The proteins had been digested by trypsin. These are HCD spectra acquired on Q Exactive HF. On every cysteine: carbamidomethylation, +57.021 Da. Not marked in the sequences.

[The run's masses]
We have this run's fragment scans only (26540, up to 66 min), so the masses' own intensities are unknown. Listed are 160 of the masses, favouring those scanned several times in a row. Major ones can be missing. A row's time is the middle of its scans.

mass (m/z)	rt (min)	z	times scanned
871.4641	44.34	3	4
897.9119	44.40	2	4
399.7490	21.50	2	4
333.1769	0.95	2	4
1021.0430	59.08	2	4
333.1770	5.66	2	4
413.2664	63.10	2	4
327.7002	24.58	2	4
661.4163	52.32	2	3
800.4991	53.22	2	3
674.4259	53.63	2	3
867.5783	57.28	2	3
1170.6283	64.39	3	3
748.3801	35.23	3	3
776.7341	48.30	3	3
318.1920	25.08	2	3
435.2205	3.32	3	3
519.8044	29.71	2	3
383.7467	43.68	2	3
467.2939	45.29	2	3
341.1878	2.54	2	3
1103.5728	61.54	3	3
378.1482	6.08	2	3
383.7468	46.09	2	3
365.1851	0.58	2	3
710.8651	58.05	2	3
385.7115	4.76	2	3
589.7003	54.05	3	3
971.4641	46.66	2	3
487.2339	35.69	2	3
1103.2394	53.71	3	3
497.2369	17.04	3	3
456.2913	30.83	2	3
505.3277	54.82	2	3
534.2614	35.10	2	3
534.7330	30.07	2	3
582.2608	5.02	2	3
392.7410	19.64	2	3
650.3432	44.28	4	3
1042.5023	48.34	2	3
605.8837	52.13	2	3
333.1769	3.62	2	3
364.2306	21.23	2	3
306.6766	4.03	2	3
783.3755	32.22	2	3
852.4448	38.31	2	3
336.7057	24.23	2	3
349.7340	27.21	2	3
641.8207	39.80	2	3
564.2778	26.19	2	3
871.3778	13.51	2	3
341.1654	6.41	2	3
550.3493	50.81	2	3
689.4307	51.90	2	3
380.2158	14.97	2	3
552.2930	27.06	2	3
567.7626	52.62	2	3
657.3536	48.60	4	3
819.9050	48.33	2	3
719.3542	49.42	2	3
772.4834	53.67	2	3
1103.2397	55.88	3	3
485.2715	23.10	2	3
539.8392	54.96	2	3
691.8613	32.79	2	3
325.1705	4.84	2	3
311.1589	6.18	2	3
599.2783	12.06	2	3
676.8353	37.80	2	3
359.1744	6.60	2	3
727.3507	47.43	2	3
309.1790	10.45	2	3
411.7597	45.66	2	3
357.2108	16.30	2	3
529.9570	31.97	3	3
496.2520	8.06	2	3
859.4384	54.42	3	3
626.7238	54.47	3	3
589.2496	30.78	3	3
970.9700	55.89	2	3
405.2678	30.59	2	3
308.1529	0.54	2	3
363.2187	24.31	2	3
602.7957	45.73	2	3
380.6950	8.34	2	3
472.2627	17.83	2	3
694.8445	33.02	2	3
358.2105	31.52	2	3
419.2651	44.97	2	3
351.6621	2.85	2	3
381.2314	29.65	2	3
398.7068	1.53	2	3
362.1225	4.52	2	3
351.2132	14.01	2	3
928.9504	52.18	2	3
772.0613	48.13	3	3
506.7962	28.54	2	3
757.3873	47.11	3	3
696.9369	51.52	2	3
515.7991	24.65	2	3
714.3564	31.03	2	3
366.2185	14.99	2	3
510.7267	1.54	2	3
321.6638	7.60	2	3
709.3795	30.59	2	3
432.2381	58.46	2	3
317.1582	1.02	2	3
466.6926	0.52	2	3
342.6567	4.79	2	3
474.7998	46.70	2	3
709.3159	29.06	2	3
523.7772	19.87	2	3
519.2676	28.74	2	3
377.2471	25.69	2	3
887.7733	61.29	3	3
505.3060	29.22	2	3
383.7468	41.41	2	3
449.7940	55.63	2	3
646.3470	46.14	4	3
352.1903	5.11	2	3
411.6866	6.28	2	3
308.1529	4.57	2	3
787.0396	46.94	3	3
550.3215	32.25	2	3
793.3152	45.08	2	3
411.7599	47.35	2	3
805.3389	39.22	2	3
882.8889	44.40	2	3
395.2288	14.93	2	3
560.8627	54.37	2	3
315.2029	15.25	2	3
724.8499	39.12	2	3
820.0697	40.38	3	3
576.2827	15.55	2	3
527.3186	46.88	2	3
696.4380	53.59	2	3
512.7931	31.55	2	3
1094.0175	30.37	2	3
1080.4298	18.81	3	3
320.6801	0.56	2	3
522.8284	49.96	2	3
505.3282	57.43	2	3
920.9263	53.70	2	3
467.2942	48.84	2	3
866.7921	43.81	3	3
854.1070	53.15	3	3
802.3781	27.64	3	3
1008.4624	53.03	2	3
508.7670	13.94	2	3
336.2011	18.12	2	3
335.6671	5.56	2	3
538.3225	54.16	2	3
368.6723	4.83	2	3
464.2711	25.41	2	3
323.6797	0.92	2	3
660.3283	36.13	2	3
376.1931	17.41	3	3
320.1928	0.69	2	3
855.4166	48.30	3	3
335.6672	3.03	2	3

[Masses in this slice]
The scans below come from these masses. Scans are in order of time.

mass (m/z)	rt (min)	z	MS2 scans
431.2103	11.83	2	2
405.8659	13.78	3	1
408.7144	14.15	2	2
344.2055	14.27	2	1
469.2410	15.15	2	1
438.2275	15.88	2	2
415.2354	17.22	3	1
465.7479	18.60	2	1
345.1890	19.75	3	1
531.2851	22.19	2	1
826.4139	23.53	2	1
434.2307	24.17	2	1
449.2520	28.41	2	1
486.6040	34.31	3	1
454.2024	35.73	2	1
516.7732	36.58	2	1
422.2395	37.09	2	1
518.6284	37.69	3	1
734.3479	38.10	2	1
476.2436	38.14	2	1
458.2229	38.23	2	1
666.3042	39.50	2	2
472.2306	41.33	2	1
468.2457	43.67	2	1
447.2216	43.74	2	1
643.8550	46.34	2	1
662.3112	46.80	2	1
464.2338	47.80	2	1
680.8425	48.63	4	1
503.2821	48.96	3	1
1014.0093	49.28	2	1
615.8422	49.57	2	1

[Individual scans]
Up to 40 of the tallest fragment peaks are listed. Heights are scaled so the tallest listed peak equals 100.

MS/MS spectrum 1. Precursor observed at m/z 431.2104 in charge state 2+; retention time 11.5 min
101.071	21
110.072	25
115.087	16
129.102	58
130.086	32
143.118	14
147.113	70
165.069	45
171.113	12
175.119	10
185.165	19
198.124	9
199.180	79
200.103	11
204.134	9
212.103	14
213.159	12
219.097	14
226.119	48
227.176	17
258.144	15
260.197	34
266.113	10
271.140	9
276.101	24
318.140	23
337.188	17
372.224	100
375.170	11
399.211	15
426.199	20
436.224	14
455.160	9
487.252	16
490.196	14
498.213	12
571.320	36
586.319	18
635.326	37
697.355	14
Matched peaks: y3 at 372.224, y1 at 147.113, y1-18 at 129.102, y1-17 at 130.086, b2 at 276.101, immonium Q at 101.071, b4-64 at 426.199, y5 at 586.319, y4 at 487.252, y2-17 at 258.144, p-64^2 at 399.211, b4 at 490.196, y6-17 at 697.355, b2-64 at 212.103, b3 at 375.170
Top candidate: M[Oxidation]QVDPQK
Chance of being right: 0.99
Alternative assignments: none in contention

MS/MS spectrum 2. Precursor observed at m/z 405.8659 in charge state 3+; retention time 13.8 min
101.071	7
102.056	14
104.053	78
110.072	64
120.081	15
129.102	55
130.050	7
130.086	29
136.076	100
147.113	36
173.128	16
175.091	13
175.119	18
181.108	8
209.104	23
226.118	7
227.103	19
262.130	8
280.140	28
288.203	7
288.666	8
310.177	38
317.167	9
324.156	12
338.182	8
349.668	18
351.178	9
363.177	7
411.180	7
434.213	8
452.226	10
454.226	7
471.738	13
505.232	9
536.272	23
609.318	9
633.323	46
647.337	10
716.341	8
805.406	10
Matched peaks: immonium Y at 136.076, immonium M at 104.053, immonium H at 110.072, y1-18 at 129.102, y5 at 633.323, y2 at 310.177, y1 at 147.113, y1-17 at 130.086, int AAH at 280.140, y4 at 536.272, int AH at 209.104, int PE at 227.103, immonium E at 102.056, y8^2 at 471.738, a2 at 175.091, int PPE at 324.156, y7 at 805.406, y5^2 at 317.167, int AAHA at 351.178, int AH-28 at 181.108, b4 at 411.180
Top candidate: MAAHATPPEYK
Chance of being right: 0.99
Alternative assignments: none in contention

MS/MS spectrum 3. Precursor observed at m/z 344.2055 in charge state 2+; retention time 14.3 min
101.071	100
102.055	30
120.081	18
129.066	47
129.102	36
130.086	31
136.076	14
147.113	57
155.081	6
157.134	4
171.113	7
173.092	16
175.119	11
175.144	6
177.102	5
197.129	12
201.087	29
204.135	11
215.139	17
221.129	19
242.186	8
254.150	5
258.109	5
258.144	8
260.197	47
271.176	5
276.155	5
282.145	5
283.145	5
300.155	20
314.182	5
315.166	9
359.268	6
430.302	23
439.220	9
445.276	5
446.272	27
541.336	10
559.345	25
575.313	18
Matched peaks: a2 at 101.071, y1 at 147.113, b2 at 129.066, y2 at 260.197, y1-18 at 129.102, y1-17 at 130.086, immonium E at 102.055, int AE at 201.087, y5 at 559.345, y4 at 430.302, int EAV at 300.155, int AE-28 at 173.092, y5-18 at 541.336, y2-18 at 242.186, int AV at 171.113, y3 at 359.268, b3 at 258.109, int EAV-18 at 282.145
Top candidate: GAEAVLK
Chance of being right: 0.99
Alternative assignments: none in contention

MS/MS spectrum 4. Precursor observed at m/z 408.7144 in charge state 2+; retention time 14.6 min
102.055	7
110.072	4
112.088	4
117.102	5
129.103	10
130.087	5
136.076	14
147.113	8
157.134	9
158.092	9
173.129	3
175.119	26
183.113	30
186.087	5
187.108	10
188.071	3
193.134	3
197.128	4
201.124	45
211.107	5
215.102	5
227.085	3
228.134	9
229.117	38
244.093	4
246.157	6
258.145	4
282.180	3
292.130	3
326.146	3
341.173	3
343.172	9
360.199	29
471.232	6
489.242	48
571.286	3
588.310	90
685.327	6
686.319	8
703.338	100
Matched peaks: y6 at 703.338, y5 at 588.310, y4 at 489.242, a2 at 201.124, b2 at 229.117, y3 at 360.199, y1 at 175.119, int DV-28 at 187.108, y3-17 at 343.172, y1-17 at 158.092, immonium E at 102.055, y4-18 at 471.232, y6-18 at 685.327, y2 at 246.157, b2-18 at 211.107, int NA at 186.087, int DV at 215.102, immonium R-17 at 112.088, int EN at 244.093, y5-17 at 571.286
Top candidate: LDVENAR
Chance of being right: 0.99
Alternative assignments: none in contention

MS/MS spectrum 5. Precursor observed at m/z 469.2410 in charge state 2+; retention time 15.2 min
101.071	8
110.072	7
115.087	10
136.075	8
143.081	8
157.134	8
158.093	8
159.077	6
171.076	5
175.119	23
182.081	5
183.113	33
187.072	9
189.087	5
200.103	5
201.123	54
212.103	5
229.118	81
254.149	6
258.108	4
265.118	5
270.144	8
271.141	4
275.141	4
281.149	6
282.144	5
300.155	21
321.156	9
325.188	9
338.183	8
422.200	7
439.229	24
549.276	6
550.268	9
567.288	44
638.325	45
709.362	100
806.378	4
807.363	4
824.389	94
Matched peaks: y6 at 709.362, y7 at 824.389, b2 at 229.118, a2 at 201.123, y5 at 638.325, y4 at 567.288, y3 at 439.229, y1 at 175.119, b3 at 300.155, int AA-28 at 115.087, y2-17 at 321.156, int DA at 187.072, immonium Q at 101.071, immonium Y at 136.075, int AA at 143.081, y2 at 338.183, y1-17 at 158.093, y3-17 at 422.200, y4-18 at 549.276, int DA-28 at 159.077, int AQ at 200.103, b3-18 at 282.144, int TY at 265.118, y4-18^2 at 275.141, y7-17 at 807.363, y7-18 at 806.378, int DAA at 258.108, int AAQ at 271.141
Top candidate: LDAAQTYR
Chance of being right: 0.99
Alternative assignments: none in contention

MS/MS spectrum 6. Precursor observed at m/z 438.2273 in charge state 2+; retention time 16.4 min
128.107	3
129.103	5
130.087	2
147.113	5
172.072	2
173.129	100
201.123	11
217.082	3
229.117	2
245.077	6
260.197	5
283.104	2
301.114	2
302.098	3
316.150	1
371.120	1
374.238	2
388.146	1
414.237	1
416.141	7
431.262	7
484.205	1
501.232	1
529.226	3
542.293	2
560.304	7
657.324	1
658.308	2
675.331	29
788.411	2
Matched peaks: a2 at 173.129, y6 at 675.331, b2 at 201.123, int DEGN at 416.141, y4 at 431.262, y5 at 560.304, int DE at 245.077, y1 at 147.113, y2 at 260.197, y1-18 at 129.103, int DE-28 at 217.082, int DEG at 302.098, y5-18 at 542.293, y6-17 at 658.308, int EGN at 301.114, int GN at 172.072, y1-17 at 130.087, y3 at 374.238, y7 at 788.411, int EGN-18 at 283.104, int LD at 229.117, y6-18 at 657.324, b3 at 316.150, y4-17 at 414.237, b5-18 at 484.205
Top candidate: SLDEGNLK
Chance of being right: 0.99
Alternative assignments: none in contention

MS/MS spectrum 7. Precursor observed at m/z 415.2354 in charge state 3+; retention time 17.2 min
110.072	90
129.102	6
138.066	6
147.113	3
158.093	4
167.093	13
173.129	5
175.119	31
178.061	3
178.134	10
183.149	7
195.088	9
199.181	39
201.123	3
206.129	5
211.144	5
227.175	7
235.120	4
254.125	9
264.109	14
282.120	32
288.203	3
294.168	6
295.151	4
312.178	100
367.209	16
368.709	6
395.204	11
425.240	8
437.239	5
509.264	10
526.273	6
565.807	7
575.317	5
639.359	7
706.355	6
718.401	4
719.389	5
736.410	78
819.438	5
Matched peaks: y2 at 312.178, immonium H at 110.072, y6 at 736.410, a2 at 199.181, int SGH at 282.120, y1 at 175.119, int SGH-18 at 264.109, int GH-28 at 167.093, int LSGH at 395.204, y9^2 at 509.264, int GH at 195.088, int PLVD at 425.240, b2 at 227.175, y5 at 639.359, y10^2 at 565.807, int PL-28 at 183.149, y6^2 at 368.709, b6-18^2 at 294.168, y4 at 526.273, y6-17 at 719.389, int PL at 211.144, y7^2 at 437.239, int LS-28 at 173.129, y2-17 at 295.151, int HP at 235.120, y6-18 at 718.401, y1-17 at 158.093, int LS at 201.123
Top candidate: ILSGHPLVDHR
Chance of being right: 0.99
Alternative assignments: none in contention

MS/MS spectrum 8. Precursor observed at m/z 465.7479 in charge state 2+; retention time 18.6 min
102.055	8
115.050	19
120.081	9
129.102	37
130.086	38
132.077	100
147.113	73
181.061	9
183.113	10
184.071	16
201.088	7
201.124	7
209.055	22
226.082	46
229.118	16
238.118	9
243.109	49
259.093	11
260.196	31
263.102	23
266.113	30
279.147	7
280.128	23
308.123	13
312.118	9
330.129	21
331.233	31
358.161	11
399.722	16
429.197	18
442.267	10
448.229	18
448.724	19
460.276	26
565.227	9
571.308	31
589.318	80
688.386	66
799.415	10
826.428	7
Matched peaks: y5 at 589.318, y1 at 147.113, y6 at 688.386, b2 at 243.109, b2-17 at 226.082, y1-17 at 130.086, y1-18 at 129.102, y2 at 260.196, y3 at 331.233, y5-18 at 571.308, y4 at 460.276, int EEA at 330.129, int VEEA at 429.197, int VE at 229.118, y7-18^2 at 399.722, int EE at 259.093, int VEE at 358.161, y7-17 at 799.415, y4-18 at 442.267, int EEA-18 at 312.118, immonium E at 102.055, int VE-28 at 201.124, int EA at 201.088
Top candidate: NQVEEALK
Chance of being right: 0.99
Alternative assignments: none in contention

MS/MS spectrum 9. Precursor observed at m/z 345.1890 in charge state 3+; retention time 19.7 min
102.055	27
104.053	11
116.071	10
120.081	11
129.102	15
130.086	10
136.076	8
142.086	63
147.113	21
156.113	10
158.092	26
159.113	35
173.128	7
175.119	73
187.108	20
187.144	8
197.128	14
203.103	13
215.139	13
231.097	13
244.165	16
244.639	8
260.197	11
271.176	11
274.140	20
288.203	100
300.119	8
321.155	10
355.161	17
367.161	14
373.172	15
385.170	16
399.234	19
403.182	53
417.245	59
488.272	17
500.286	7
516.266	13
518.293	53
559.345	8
Matched peaks: y2 at 288.203, y1 at 175.119, y3 at 417.245, y4 at 518.293, b4 at 403.182, immonium E at 102.055, y1-17 at 158.092, a3 at 274.140, y3-18 at 399.234, a5 at 488.272, b4-18 at 385.170, int TL-18 at 197.128, int TT at 203.103, int TL at 215.139, int ET at 231.097, b5 at 516.266, y2-17 at 271.176, int TL-28 at 187.144, y4-18 at 500.286
Top candidate: AETTLTELR
Chance of being right: 0.99
Alternative assignments: none in contention

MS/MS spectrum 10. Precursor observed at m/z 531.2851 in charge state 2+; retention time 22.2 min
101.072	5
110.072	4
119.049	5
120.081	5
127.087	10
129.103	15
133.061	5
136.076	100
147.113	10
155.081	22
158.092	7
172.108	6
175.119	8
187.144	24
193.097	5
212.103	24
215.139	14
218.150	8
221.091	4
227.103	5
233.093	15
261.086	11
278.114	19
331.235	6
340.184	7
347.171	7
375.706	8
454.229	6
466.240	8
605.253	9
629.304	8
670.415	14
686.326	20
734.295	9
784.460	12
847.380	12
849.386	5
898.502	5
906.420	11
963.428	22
Matched peaks: immonium Y at 136.076, b2 at 278.114, y1-18 at 129.103, y6 at 670.415, y7 at 784.460, b2-17 at 261.086, y1 at 147.113, y2 at 218.150, int NPEI at 454.229, y3 at 331.235, y8 at 898.502
Top candidate: YNNPEIIAK
Chance of being right: 0.99
Alternative assignments: none in contention

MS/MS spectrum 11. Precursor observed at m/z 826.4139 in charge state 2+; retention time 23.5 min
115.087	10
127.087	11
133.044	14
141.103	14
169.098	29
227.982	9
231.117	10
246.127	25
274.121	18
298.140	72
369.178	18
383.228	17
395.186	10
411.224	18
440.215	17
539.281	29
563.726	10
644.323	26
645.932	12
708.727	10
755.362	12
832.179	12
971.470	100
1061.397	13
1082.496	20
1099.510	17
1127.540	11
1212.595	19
Matched peaks: y9 at 971.470, int PAEIQ at 539.281, y6 at 644.323, y10-17 at 1082.496, y11 at 1212.595, b5 at 440.215, y10 at 1099.510, y14^2 at 755.362, a2 at 115.087
Top candidate: AAPAEIQPETPEEAAK
Chance of being right: 0.90
Alternative assignments: none in contention

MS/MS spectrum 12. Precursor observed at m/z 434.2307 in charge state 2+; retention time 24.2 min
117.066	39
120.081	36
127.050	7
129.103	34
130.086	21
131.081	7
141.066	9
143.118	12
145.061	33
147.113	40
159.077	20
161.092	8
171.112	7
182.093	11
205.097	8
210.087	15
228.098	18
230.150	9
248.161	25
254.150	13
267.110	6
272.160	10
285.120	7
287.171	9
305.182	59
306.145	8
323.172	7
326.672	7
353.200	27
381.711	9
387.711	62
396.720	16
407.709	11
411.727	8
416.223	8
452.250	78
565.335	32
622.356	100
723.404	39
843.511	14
Matched peaks: y6 at 622.356, y4 at 452.250, y3 at 305.182, y1 at 147.113, y7 at 723.404, a2 at 117.066, immonium F at 120.081, y1-18 at 129.103, b2 at 145.061, y5 at 565.335, y7-18^2 at 353.200, y2 at 248.161, y1-17 at 130.086, int TG at 159.077, b3-18 at 228.098, y8-18^2 at 396.720, int TGL-18 at 254.150, int GL-28 at 143.118, int TGL at 272.160, y3-18 at 287.171, int TG-18 at 141.066, y2-18 at 230.150, int FG at 205.097, int FGT at 306.145, int TG-28 at 131.081, b2-18 at 127.050, b4-18 at 285.120, int GL at 171.112
Top candidate: GSTGLFGTK
Chance of being right: 0.99
Alternative assignments: none in contention

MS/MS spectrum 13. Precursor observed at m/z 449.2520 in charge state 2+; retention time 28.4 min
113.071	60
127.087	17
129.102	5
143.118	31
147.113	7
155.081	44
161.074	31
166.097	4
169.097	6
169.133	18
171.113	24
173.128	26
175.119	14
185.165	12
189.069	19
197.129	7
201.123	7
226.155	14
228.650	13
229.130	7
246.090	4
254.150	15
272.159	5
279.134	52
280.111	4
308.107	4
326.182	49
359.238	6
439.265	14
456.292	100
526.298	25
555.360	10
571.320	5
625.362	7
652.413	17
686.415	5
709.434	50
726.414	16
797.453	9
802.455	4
Matched peaks: y4 at 456.292, y7 at 709.434, a2 at 161.074, b2 at 189.069, y6 at 652.413, int GPV at 254.150, y4-17 at 439.265, y1 at 175.119, y4^2 at 228.650, y5 at 555.360, y3 at 359.238, b3 at 246.090
Top candidate: GMGPVPAIR
Chance of being right: 0.99
Alternative assignments: none in contention

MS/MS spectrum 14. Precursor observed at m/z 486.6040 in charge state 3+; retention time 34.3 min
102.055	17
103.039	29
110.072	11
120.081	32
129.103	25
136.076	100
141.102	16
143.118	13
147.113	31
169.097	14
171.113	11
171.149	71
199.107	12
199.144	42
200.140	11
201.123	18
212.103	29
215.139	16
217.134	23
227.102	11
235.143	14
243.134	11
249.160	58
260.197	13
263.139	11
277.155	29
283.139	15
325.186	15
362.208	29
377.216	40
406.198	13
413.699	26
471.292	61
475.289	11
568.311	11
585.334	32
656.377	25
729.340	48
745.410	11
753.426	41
Matched peaks: immonium Y at 136.076, a2 at 171.149, y4 at 471.292, int YL-28 at 249.160, b2 at 199.144, y7 at 753.426, y7^2 at 377.216, y5 at 585.334, y1 at 147.113, int YL at 277.155, int NP at 212.103, b3 at 362.208, y6 at 656.377, y1-18 at 129.103, immonium E at 102.055, int LE-28 at 215.139, int PA-28 at 141.102, int PAN at 283.139, int PNL at 325.186, int PA at 169.097, int VY-28 at 235.143, int YLE at 406.198, y2 at 260.197, int TP at 199.107, int TP-28 at 171.113, int VY at 263.139, int LE at 243.134, b4 at 475.289, y5-17 at 568.311
Top candidate: VVYLETPANPNLK
Chance of being right: 0.99
Alternative assignments: none in contention

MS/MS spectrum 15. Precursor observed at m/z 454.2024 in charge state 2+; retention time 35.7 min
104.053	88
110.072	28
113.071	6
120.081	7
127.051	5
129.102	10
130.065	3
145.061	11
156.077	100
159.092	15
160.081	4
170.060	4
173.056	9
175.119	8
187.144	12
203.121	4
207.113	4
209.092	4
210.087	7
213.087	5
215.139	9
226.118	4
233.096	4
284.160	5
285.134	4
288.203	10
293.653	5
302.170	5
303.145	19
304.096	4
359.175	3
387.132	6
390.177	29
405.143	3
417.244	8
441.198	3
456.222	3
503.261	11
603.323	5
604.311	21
Matched peaks: y1 at 156.077, immonium M at 104.053, y3 at 390.177, immonium H at 110.072, y5 at 604.311, y2 at 303.145, int TI-28 at 187.144, y4 at 503.261, a2 at 145.061, int TI at 215.139, b2 at 173.056, immonium F at 120.081, b4-18 at 387.132, int TIS-18 at 284.160, int TIS at 302.170, y5-18^2 at 293.653, int MT at 233.096, b3 at 304.096, y2-18 at 285.134, b4 at 405.143, y6-18^2 at 359.175
Top candidate: DGMTISFH
Chance of being right: 0.99
Alternative assignments: none in contention

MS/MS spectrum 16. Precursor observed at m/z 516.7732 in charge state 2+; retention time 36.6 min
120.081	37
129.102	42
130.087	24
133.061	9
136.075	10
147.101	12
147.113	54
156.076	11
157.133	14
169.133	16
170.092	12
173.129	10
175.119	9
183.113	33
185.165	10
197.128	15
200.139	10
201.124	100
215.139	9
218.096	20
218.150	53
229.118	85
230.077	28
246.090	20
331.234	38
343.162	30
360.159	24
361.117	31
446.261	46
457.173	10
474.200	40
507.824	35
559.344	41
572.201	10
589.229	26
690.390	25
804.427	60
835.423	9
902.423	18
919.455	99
Matched peaks: a2 at 201.124, y8 at 919.455, b2 at 229.118, y7 at 804.427, y1 at 147.113, y2 at 218.150, y4 at 446.261, y1-18 at 129.102, y5 at 559.344, b4 at 474.200, y3 at 331.234, int DNM at 361.117, b3 at 343.162, int DN at 230.077, y6 at 690.390, int MLD at 360.159, y1-17 at 130.087, int NM-28 at 218.096, int NM at 246.090, y8-17 at 902.423, b4-17 at 457.173, y2-18 at 200.139
Top candidate: IDNMLDIAK
Chance of being right: 0.99
Alternative assignments: none in contention

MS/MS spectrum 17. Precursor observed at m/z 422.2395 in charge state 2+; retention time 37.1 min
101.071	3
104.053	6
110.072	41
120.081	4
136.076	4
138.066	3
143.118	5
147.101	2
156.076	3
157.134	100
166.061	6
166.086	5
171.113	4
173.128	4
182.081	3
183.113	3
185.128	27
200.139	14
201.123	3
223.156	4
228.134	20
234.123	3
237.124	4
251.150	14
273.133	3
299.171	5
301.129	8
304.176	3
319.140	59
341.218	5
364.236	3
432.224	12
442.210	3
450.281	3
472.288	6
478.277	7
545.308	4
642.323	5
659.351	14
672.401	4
Matched peaks: a2 at 157.134, y2 at 319.140, immonium H at 110.072, b2 at 185.128, int LN at 228.134, y5 at 659.351, int LN-28 at 200.139, int IH at 251.150, y3 at 432.224, y2-18 at 301.129, int NIIH at 478.277, int LNI at 341.218, b3 at 299.171, y5-17 at 642.323, immonium Y at 136.076, y4 at 545.308, int IH-28 at 223.156, int IIH at 364.236, y1 at 182.081
Top candidate: ALNIIHY
Chance of being right: 0.98
Alternative assignments: none in contention

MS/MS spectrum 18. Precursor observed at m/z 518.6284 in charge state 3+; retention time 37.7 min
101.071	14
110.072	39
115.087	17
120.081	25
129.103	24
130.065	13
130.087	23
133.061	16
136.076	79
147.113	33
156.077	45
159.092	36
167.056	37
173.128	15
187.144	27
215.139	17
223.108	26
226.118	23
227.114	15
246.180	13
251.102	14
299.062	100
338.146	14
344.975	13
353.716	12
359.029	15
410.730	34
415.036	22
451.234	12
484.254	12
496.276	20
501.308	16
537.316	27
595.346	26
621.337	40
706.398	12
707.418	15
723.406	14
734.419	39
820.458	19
Matched peaks: immonium Y at 136.076, b6 at 621.337, immonium H at 110.072, b7 at 734.419, y7^2 at 410.730, y1 at 147.113, y5 at 595.346, int SY-28 at 223.108, y1-18 at 129.103, b4^2 at 226.118, y1-17 at 130.087, y4 at 496.276, y7 at 820.458, immonium Q at 101.071, int AEH at 338.146, y6 at 723.406, int SY at 251.102, y2 at 246.180, b4 at 451.234
Top candidate: IAEHLGLPQVSYVK
Chance of being right: 0.99
Alternative assignments: none in contention

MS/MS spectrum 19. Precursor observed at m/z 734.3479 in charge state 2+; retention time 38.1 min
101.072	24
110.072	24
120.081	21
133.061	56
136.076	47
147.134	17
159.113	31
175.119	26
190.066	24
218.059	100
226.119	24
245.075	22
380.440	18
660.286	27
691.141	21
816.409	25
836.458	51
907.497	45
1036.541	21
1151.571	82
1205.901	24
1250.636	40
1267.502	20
Matched peaks: b2 at 218.059, y11 at 1151.571, y8 at 836.458, y9 at 907.497, y12 at 1250.636, y1 at 175.119, a2 at 190.066, int DE at 245.075, immonium F at 120.081, y10 at 1036.541
Top candidate: GCVDEASSFIGVAR
Chance of being right: 0.90
Alternative assignments: none in contention

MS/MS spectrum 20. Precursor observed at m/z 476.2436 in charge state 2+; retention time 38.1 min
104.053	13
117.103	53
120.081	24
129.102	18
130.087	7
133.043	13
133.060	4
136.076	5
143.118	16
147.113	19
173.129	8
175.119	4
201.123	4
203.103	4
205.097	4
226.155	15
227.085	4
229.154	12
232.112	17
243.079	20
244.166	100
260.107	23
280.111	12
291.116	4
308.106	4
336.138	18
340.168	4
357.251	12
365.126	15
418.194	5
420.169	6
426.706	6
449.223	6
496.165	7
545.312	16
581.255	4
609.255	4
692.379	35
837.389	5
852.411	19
Matched peaks: y2 at 244.166, y6 at 692.379, immonium F at 120.081, b2 at 260.107, y7 at 852.411, y1 at 147.113, y1-18 at 129.102, int FGM at 336.138, a2 at 232.112, y5 at 545.312, y2-18 at 226.155, int CFG at 365.126, immonium M at 104.053, immonium C(cam) at 133.043, int CF-28 at 280.111, y3 at 357.251, int CFGM at 496.165, y1-17 at 130.087, y7^2 at 426.706, int FGML at 449.223, y7-17^2 at 418.194, int FG at 205.097, int CF at 308.106
Top candidate: VCFGMLPK
Chance of being right: 0.99
Alternative assignments: none in contention

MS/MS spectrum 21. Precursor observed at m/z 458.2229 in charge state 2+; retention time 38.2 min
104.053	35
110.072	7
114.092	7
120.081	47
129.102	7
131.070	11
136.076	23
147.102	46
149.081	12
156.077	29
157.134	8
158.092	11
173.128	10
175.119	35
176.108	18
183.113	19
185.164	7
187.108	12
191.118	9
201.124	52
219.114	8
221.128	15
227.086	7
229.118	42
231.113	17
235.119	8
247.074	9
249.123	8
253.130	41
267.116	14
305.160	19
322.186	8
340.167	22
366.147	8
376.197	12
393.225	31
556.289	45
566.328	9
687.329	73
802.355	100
Matched peaks: y6 at 802.355, y5 at 687.329, a2 at 201.124, immonium F at 120.081, y4 at 556.289, b2 at 229.118, y1 at 175.119, immonium M at 104.053, y3 at 393.225, immonium Y at 136.076, y2-17 at 305.160, y3-17 at 376.197, y1-17 at 158.092, int AF-28 at 191.118, int DM at 247.074, y2 at 322.186, int MYA at 366.147, int AF at 219.114
Top candidate: IDMYAFR
Chance of being right: 0.99
Alternative assignments: none in contention

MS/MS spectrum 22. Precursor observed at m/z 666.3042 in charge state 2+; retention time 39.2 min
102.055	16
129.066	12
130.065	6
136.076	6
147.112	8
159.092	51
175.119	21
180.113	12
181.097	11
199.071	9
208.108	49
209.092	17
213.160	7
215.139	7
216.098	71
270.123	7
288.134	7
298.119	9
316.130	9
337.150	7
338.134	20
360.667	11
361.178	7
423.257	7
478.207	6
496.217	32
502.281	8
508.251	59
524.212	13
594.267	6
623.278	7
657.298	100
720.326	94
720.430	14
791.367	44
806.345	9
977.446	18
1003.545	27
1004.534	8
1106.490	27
Matched peaks: p-18^2 at 657.298, y6 at 720.326, y4 at 508.251, immonium W at 159.092, b2-18 at 208.108, y7 at 791.367, y9 at 1106.490, y1 at 175.119, b3-17 at 338.134, y8 at 977.446, b2-17 at 209.092, immonium E at 102.055, b4-17 at 524.212, y6^2 at 360.667, int EW-18 at 298.119, int EW at 316.130, b7-18 at 806.345, y3 at 361.178, b3-18 at 337.150, y5 at 623.278, int EW-28 at 288.134, b5-18 at 594.267
Top candidate: QPEWAPDFGER
Chance of being right: 0.99
Alternative assignments: none in contention

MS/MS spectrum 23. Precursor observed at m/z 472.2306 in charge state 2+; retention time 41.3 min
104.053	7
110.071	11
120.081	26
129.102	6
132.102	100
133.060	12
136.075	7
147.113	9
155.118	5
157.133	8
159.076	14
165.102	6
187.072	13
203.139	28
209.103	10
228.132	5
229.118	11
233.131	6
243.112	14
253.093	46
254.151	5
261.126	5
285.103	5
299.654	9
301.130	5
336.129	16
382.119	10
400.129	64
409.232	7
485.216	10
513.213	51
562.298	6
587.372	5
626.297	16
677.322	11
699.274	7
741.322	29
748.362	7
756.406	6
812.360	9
Matched peaks: y1 at 132.102, b3 at 400.129, b4 at 513.213, b2 at 253.093, b6 at 741.322, y2 at 203.139, b5 at 626.297, b3-64 at 336.129, int DA-28 at 159.076, int DA at 187.072, b6-64 at 677.322, immonium H at 110.071, int LD at 229.118, a4 at 485.216, b3-18 at 382.119, b7 at 812.360, immonium M at 104.053, b7-64 at 748.362, b5-64 at 562.298, int M[Oxidation]I-28 at 233.131, int M[Oxidation]I at 261.126, int HM[Oxidation] at 285.103
Top candidate: DHM[Oxidation]ILDAL
Chance of being right: 0.99
Alternative assignments: none in contention

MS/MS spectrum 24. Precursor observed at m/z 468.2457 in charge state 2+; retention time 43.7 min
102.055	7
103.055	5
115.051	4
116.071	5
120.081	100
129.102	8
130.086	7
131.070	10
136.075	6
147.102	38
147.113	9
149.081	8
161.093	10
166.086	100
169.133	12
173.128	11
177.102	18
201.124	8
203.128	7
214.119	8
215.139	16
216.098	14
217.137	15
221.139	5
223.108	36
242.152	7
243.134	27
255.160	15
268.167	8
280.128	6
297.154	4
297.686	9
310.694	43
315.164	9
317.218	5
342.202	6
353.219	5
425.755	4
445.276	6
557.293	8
Matched peaks: y1 at 166.086, immonium F at 120.081, y2 at 223.108, b2 at 243.134, a2 at 215.139, int TN at 216.098, int VT-28 at 173.128, int VTN at 315.164, int NV at 214.119, int VT at 201.124, b5 at 557.293, immonium E at 102.055, b3 at 342.202, y3 at 280.128, int VTN-18 at 297.154, int GG at 115.051
Top candidate: LEVTNVGGF
Chance of being right: 0.99
Alternative assignments: none in contention

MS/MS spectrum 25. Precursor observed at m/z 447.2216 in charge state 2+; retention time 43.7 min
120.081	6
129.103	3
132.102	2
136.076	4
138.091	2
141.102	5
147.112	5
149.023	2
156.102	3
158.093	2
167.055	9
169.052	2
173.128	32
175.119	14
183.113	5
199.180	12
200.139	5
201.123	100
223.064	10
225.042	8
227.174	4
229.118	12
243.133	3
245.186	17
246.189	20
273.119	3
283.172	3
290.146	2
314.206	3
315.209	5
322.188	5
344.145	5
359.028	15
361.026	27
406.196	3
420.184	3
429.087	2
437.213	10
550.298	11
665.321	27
Matched peaks: a2 at 201.123, y5 at 665.321, y1 at 175.119, b2 at 229.118, y4 at 550.298, y3 at 437.213, immonium F at 120.081, b3 at 344.145, y3-17 at 420.184, y2-17 at 273.119, y1-17 at 158.093, y2 at 290.146
Top candidate: DLDIFDR
Chance of being right: 0.80
Alternative assignments: none in contention

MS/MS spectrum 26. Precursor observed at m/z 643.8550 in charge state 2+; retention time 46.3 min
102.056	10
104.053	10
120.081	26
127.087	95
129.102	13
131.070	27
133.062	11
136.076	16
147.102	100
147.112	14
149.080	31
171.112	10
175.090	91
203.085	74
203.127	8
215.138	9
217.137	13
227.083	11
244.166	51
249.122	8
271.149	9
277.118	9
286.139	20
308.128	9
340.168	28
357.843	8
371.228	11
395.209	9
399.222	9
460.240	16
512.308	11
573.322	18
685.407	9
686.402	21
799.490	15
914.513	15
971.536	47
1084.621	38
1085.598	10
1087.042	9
Matched peaks: a2 at 175.090, b2 at 203.085, y2 at 244.166, y9 at 971.536, y10 at 1084.621, y6 at 686.402, int LGD at 286.139, y5 at 573.322, y4 at 460.240, y7 at 799.490, y1 at 147.112, y1-18 at 129.102, immonium E at 102.056, immonium M at 104.053, int LG at 171.112, int LGDI at 399.222
Top candidate: AMLGDIIISEPK
Chance of being right: 0.99
Alternative assignments: none in contention

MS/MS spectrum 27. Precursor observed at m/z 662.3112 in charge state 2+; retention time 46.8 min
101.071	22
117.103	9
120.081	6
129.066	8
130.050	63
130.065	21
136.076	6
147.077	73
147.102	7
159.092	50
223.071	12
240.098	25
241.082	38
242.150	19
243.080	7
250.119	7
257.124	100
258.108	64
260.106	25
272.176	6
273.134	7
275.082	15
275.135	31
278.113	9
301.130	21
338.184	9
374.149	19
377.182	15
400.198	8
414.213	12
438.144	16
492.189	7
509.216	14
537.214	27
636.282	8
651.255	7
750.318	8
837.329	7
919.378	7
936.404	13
Matched peaks: y2-18 at 257.124, y1 at 147.077, y2-17 at 258.108, y1-17 at 130.050, immonium W at 159.092, y2 at 275.135, b4 at 537.214, b2 at 260.106, immonium Q at 101.071, int NW at 301.130, b3 at 374.149, int IQ at 242.150, int CNY at 438.144, int NYV at 377.182, int CN at 275.082, a4 at 509.216, b7 at 936.404, int NWI at 414.213, int NY at 278.113, y1-18 at 129.066, int VNW at 400.198, b6 at 750.318, b5 at 636.282, int NY-28 at 250.119, int NW-28 at 273.134, b7-17 at 919.378, immonium Y at 136.076
Top candidate: VCNYVNWIQQ
Chance of being right: 0.99
Alternative assignments: none in contention

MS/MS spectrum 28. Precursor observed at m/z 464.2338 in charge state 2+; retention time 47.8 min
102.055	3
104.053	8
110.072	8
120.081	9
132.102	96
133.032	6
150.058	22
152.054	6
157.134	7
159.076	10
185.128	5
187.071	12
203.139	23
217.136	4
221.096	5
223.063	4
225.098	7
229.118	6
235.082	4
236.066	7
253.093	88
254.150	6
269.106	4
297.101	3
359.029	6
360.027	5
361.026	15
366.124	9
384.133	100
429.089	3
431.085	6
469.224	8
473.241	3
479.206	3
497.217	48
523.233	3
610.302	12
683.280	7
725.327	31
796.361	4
Against scan 23, the neutral mass is about 15.99 Da lighter. Shared peaks include scan 23's b2, y1 and y2. Moved by the same mass: scan 23's b3 to 384.133, b4 to 497.217, b5 to 610.302, b6 to 725.327, b7 to 796.361.
Matched peaks: b3 at 384.133, y1 at 132.102, b2 at 253.093, b4 at 497.217, b6 at 725.327, y2 at 203.139, int DA at 187.071, b5 at 610.302, int DA-28 at 159.076, b3-18 at 366.124, a4 at 469.224, immonium H at 110.072, immonium M at 104.053, a2 at 225.098, int LD at 229.118, y2-18 at 185.128, b7 at 796.361, int HM at 269.106, b2-18 at 235.082, int MILD at 473.241, b4-18 at 479.206
Top candidate: DHMILDAL
Chance of being right: 0.99
Alternative assignments: none in contention

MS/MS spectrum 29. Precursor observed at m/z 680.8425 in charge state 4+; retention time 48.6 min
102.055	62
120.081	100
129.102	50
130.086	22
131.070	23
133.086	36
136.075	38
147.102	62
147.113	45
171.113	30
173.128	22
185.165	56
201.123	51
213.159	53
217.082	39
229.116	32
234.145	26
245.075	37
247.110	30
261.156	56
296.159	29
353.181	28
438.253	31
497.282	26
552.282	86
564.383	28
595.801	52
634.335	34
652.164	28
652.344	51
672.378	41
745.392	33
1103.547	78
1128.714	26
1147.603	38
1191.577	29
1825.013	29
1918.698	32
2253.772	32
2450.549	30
Matched peaks: immonium F at 120.081, y10^2 at 552.282, y10 at 1103.547, immonium E at 102.055, y2 at 261.156, y11^2 at 595.801, y12^2 at 652.344, y1-18 at 129.102, y1 at 147.113, y5 at 634.335, b7 at 745.392, b3-17 at 296.159, b4-17 at 353.181, y4 at 497.282, y1-17 at 130.086
Top candidate: QAIGIDFIDESEVLSPADSVHHVNK
Chance of being right: 0.90
Alternative assignments: none in contention

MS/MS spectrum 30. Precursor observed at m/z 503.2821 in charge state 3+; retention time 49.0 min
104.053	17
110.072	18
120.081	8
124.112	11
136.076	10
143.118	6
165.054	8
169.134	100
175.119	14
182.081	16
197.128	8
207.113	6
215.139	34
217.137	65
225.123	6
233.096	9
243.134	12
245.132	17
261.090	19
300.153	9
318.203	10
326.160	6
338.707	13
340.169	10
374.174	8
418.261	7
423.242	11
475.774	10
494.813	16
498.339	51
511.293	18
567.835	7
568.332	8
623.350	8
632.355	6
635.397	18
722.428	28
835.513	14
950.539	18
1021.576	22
Matched peaks: a2 at 217.137, y4 at 498.339, int EL-28 at 215.139, y6 at 722.428, y9 at 1021.576, int ME at 261.090, immonium H at 110.072, y9^2 at 511.293, y5 at 635.397, y8 at 950.539, immonium M at 104.053, b2 at 245.132, y1 at 175.119, y7 at 835.513, int EL at 243.134, y5^2 at 318.203, y8^2 at 475.774, int ME-28 at 233.096, int LAD at 300.153, y10^2 isotope at 568.332, y11-18^2 at 623.350, b3 at 374.174, y10^2 at 567.835, y7^2 at 418.261, int EL-18 at 225.123, y11^2 at 632.355
Top candidate: LMELADLSHPLLR
Chance of being right: 0.99
Alternative assignments: none in contention

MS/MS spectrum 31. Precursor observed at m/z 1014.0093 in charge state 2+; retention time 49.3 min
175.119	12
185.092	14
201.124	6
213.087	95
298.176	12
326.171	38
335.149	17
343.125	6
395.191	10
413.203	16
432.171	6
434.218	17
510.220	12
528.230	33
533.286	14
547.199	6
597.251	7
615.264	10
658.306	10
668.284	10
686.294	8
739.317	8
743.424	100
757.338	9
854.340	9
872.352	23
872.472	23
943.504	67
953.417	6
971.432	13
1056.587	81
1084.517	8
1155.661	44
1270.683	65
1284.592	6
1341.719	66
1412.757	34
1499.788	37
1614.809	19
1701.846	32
Matched peaks: y6 at 743.424, b2 at 213.087, y9 at 1056.587, y8 at 943.504, y12 at 1341.719, y11 at 1270.683, y10 at 1155.661, b3 at 326.171, y14 at 1499.788, y13 at 1412.757, b5 at 528.230, y16 at 1701.846, y7 at 872.472, y15 at 1614.809, y3 at 434.218, y2 at 335.149, b4 at 413.203, a2 at 185.092, y4 at 533.286, b10 at 971.432, y1 at 175.119, a3 at 298.176, b5-18 at 510.220, b4-18 at 395.191, a7 at 658.306, b7-18 at 668.284, b6 at 615.264, b8 at 757.338, b7 at 686.294, b11 at 1084.517, b6-18 at 597.251, b13 at 1284.592, b10-18 at 953.417, int IS at 201.124
Top candidate: PDISDSAADVLAEPIVVCR
Chance of being right: 0.99
Alternative assignments: none in contention

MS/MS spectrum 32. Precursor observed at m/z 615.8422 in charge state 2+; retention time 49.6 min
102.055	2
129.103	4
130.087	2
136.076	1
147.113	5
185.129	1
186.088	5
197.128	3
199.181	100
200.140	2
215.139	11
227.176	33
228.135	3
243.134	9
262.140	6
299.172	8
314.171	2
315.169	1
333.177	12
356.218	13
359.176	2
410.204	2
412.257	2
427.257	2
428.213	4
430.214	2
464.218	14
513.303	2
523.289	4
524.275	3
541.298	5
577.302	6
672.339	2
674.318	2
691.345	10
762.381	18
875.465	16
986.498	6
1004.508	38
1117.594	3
Matched peaks: a2 at 199.181, y9 at 1004.508, b2 at 227.176, y7 at 762.381, y8 at 875.465, y4 at 464.218, b3 at 356.218, y3 at 333.177, int IE-28 at 215.139, y6 at 691.345, int IE at 243.134, int LAN at 299.172, y9-18 at 986.498, y5 at 577.302, y2 at 262.140, y1 at 147.113, int AN at 186.088, int ELAN at 428.213, y1-18 at 129.103, y10 at 1117.594, int NL at 228.135, int ANLM at 430.214, y1-17 at 130.087, immonium E at 102.055, y6-17 at 674.318, int ELA at 314.171, int LANL at 412.257, int NLM at 359.176, int IELA at 427.257, int NL-28 at 200.140, y3-18 at 315.169, int LA at 185.129
Top candidate: LIELANLMADK
Chance of being right: 0.99
Alternative assignments: none in contention

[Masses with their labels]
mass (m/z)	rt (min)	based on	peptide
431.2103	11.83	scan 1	M[Oxidation]QVDPQK
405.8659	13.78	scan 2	MAAHATPPEYK
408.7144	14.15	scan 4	LDVENAR
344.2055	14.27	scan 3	GAEAVLK
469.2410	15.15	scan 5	LDAAQTYR
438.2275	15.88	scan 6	SLDEGNLK
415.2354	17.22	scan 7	ILSGHPLVDHR
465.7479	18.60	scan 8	NQVEEALK
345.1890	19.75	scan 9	AETTLTELR
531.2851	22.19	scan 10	YNNPEIIAK
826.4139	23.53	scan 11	AAPAEIQPETPEEAAK
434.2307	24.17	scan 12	GSTGLFGTK
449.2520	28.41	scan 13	GMGPVPAIR
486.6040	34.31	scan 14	VVYLETPANPNLK
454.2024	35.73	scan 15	DGMTISFH
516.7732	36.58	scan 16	IDNMLDIAK
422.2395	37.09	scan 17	ALNIIHY
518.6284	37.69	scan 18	IAEHLGLPQVSYVK
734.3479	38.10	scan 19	GCVDEASSFIGVAR
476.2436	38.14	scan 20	VCFGMLPK
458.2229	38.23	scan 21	IDMYAFR
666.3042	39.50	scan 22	QPEWAPDFGER
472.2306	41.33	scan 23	DHM[Oxidation]ILDAL
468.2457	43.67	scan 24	LEVTNVGGF
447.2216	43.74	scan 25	DLDIFDR (uncertain)
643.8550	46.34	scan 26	AMLGDIIISEPK
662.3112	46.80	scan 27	VCNYVNWIQQ
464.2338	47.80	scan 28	DHMILDAL
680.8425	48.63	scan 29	QAIGIDFIDESEVLSPADSVHHVNK
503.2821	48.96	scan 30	LMELADLSHPLLR
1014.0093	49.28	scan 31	PDISDSAADVLAEPIVVCR
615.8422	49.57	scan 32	LIELANLMADK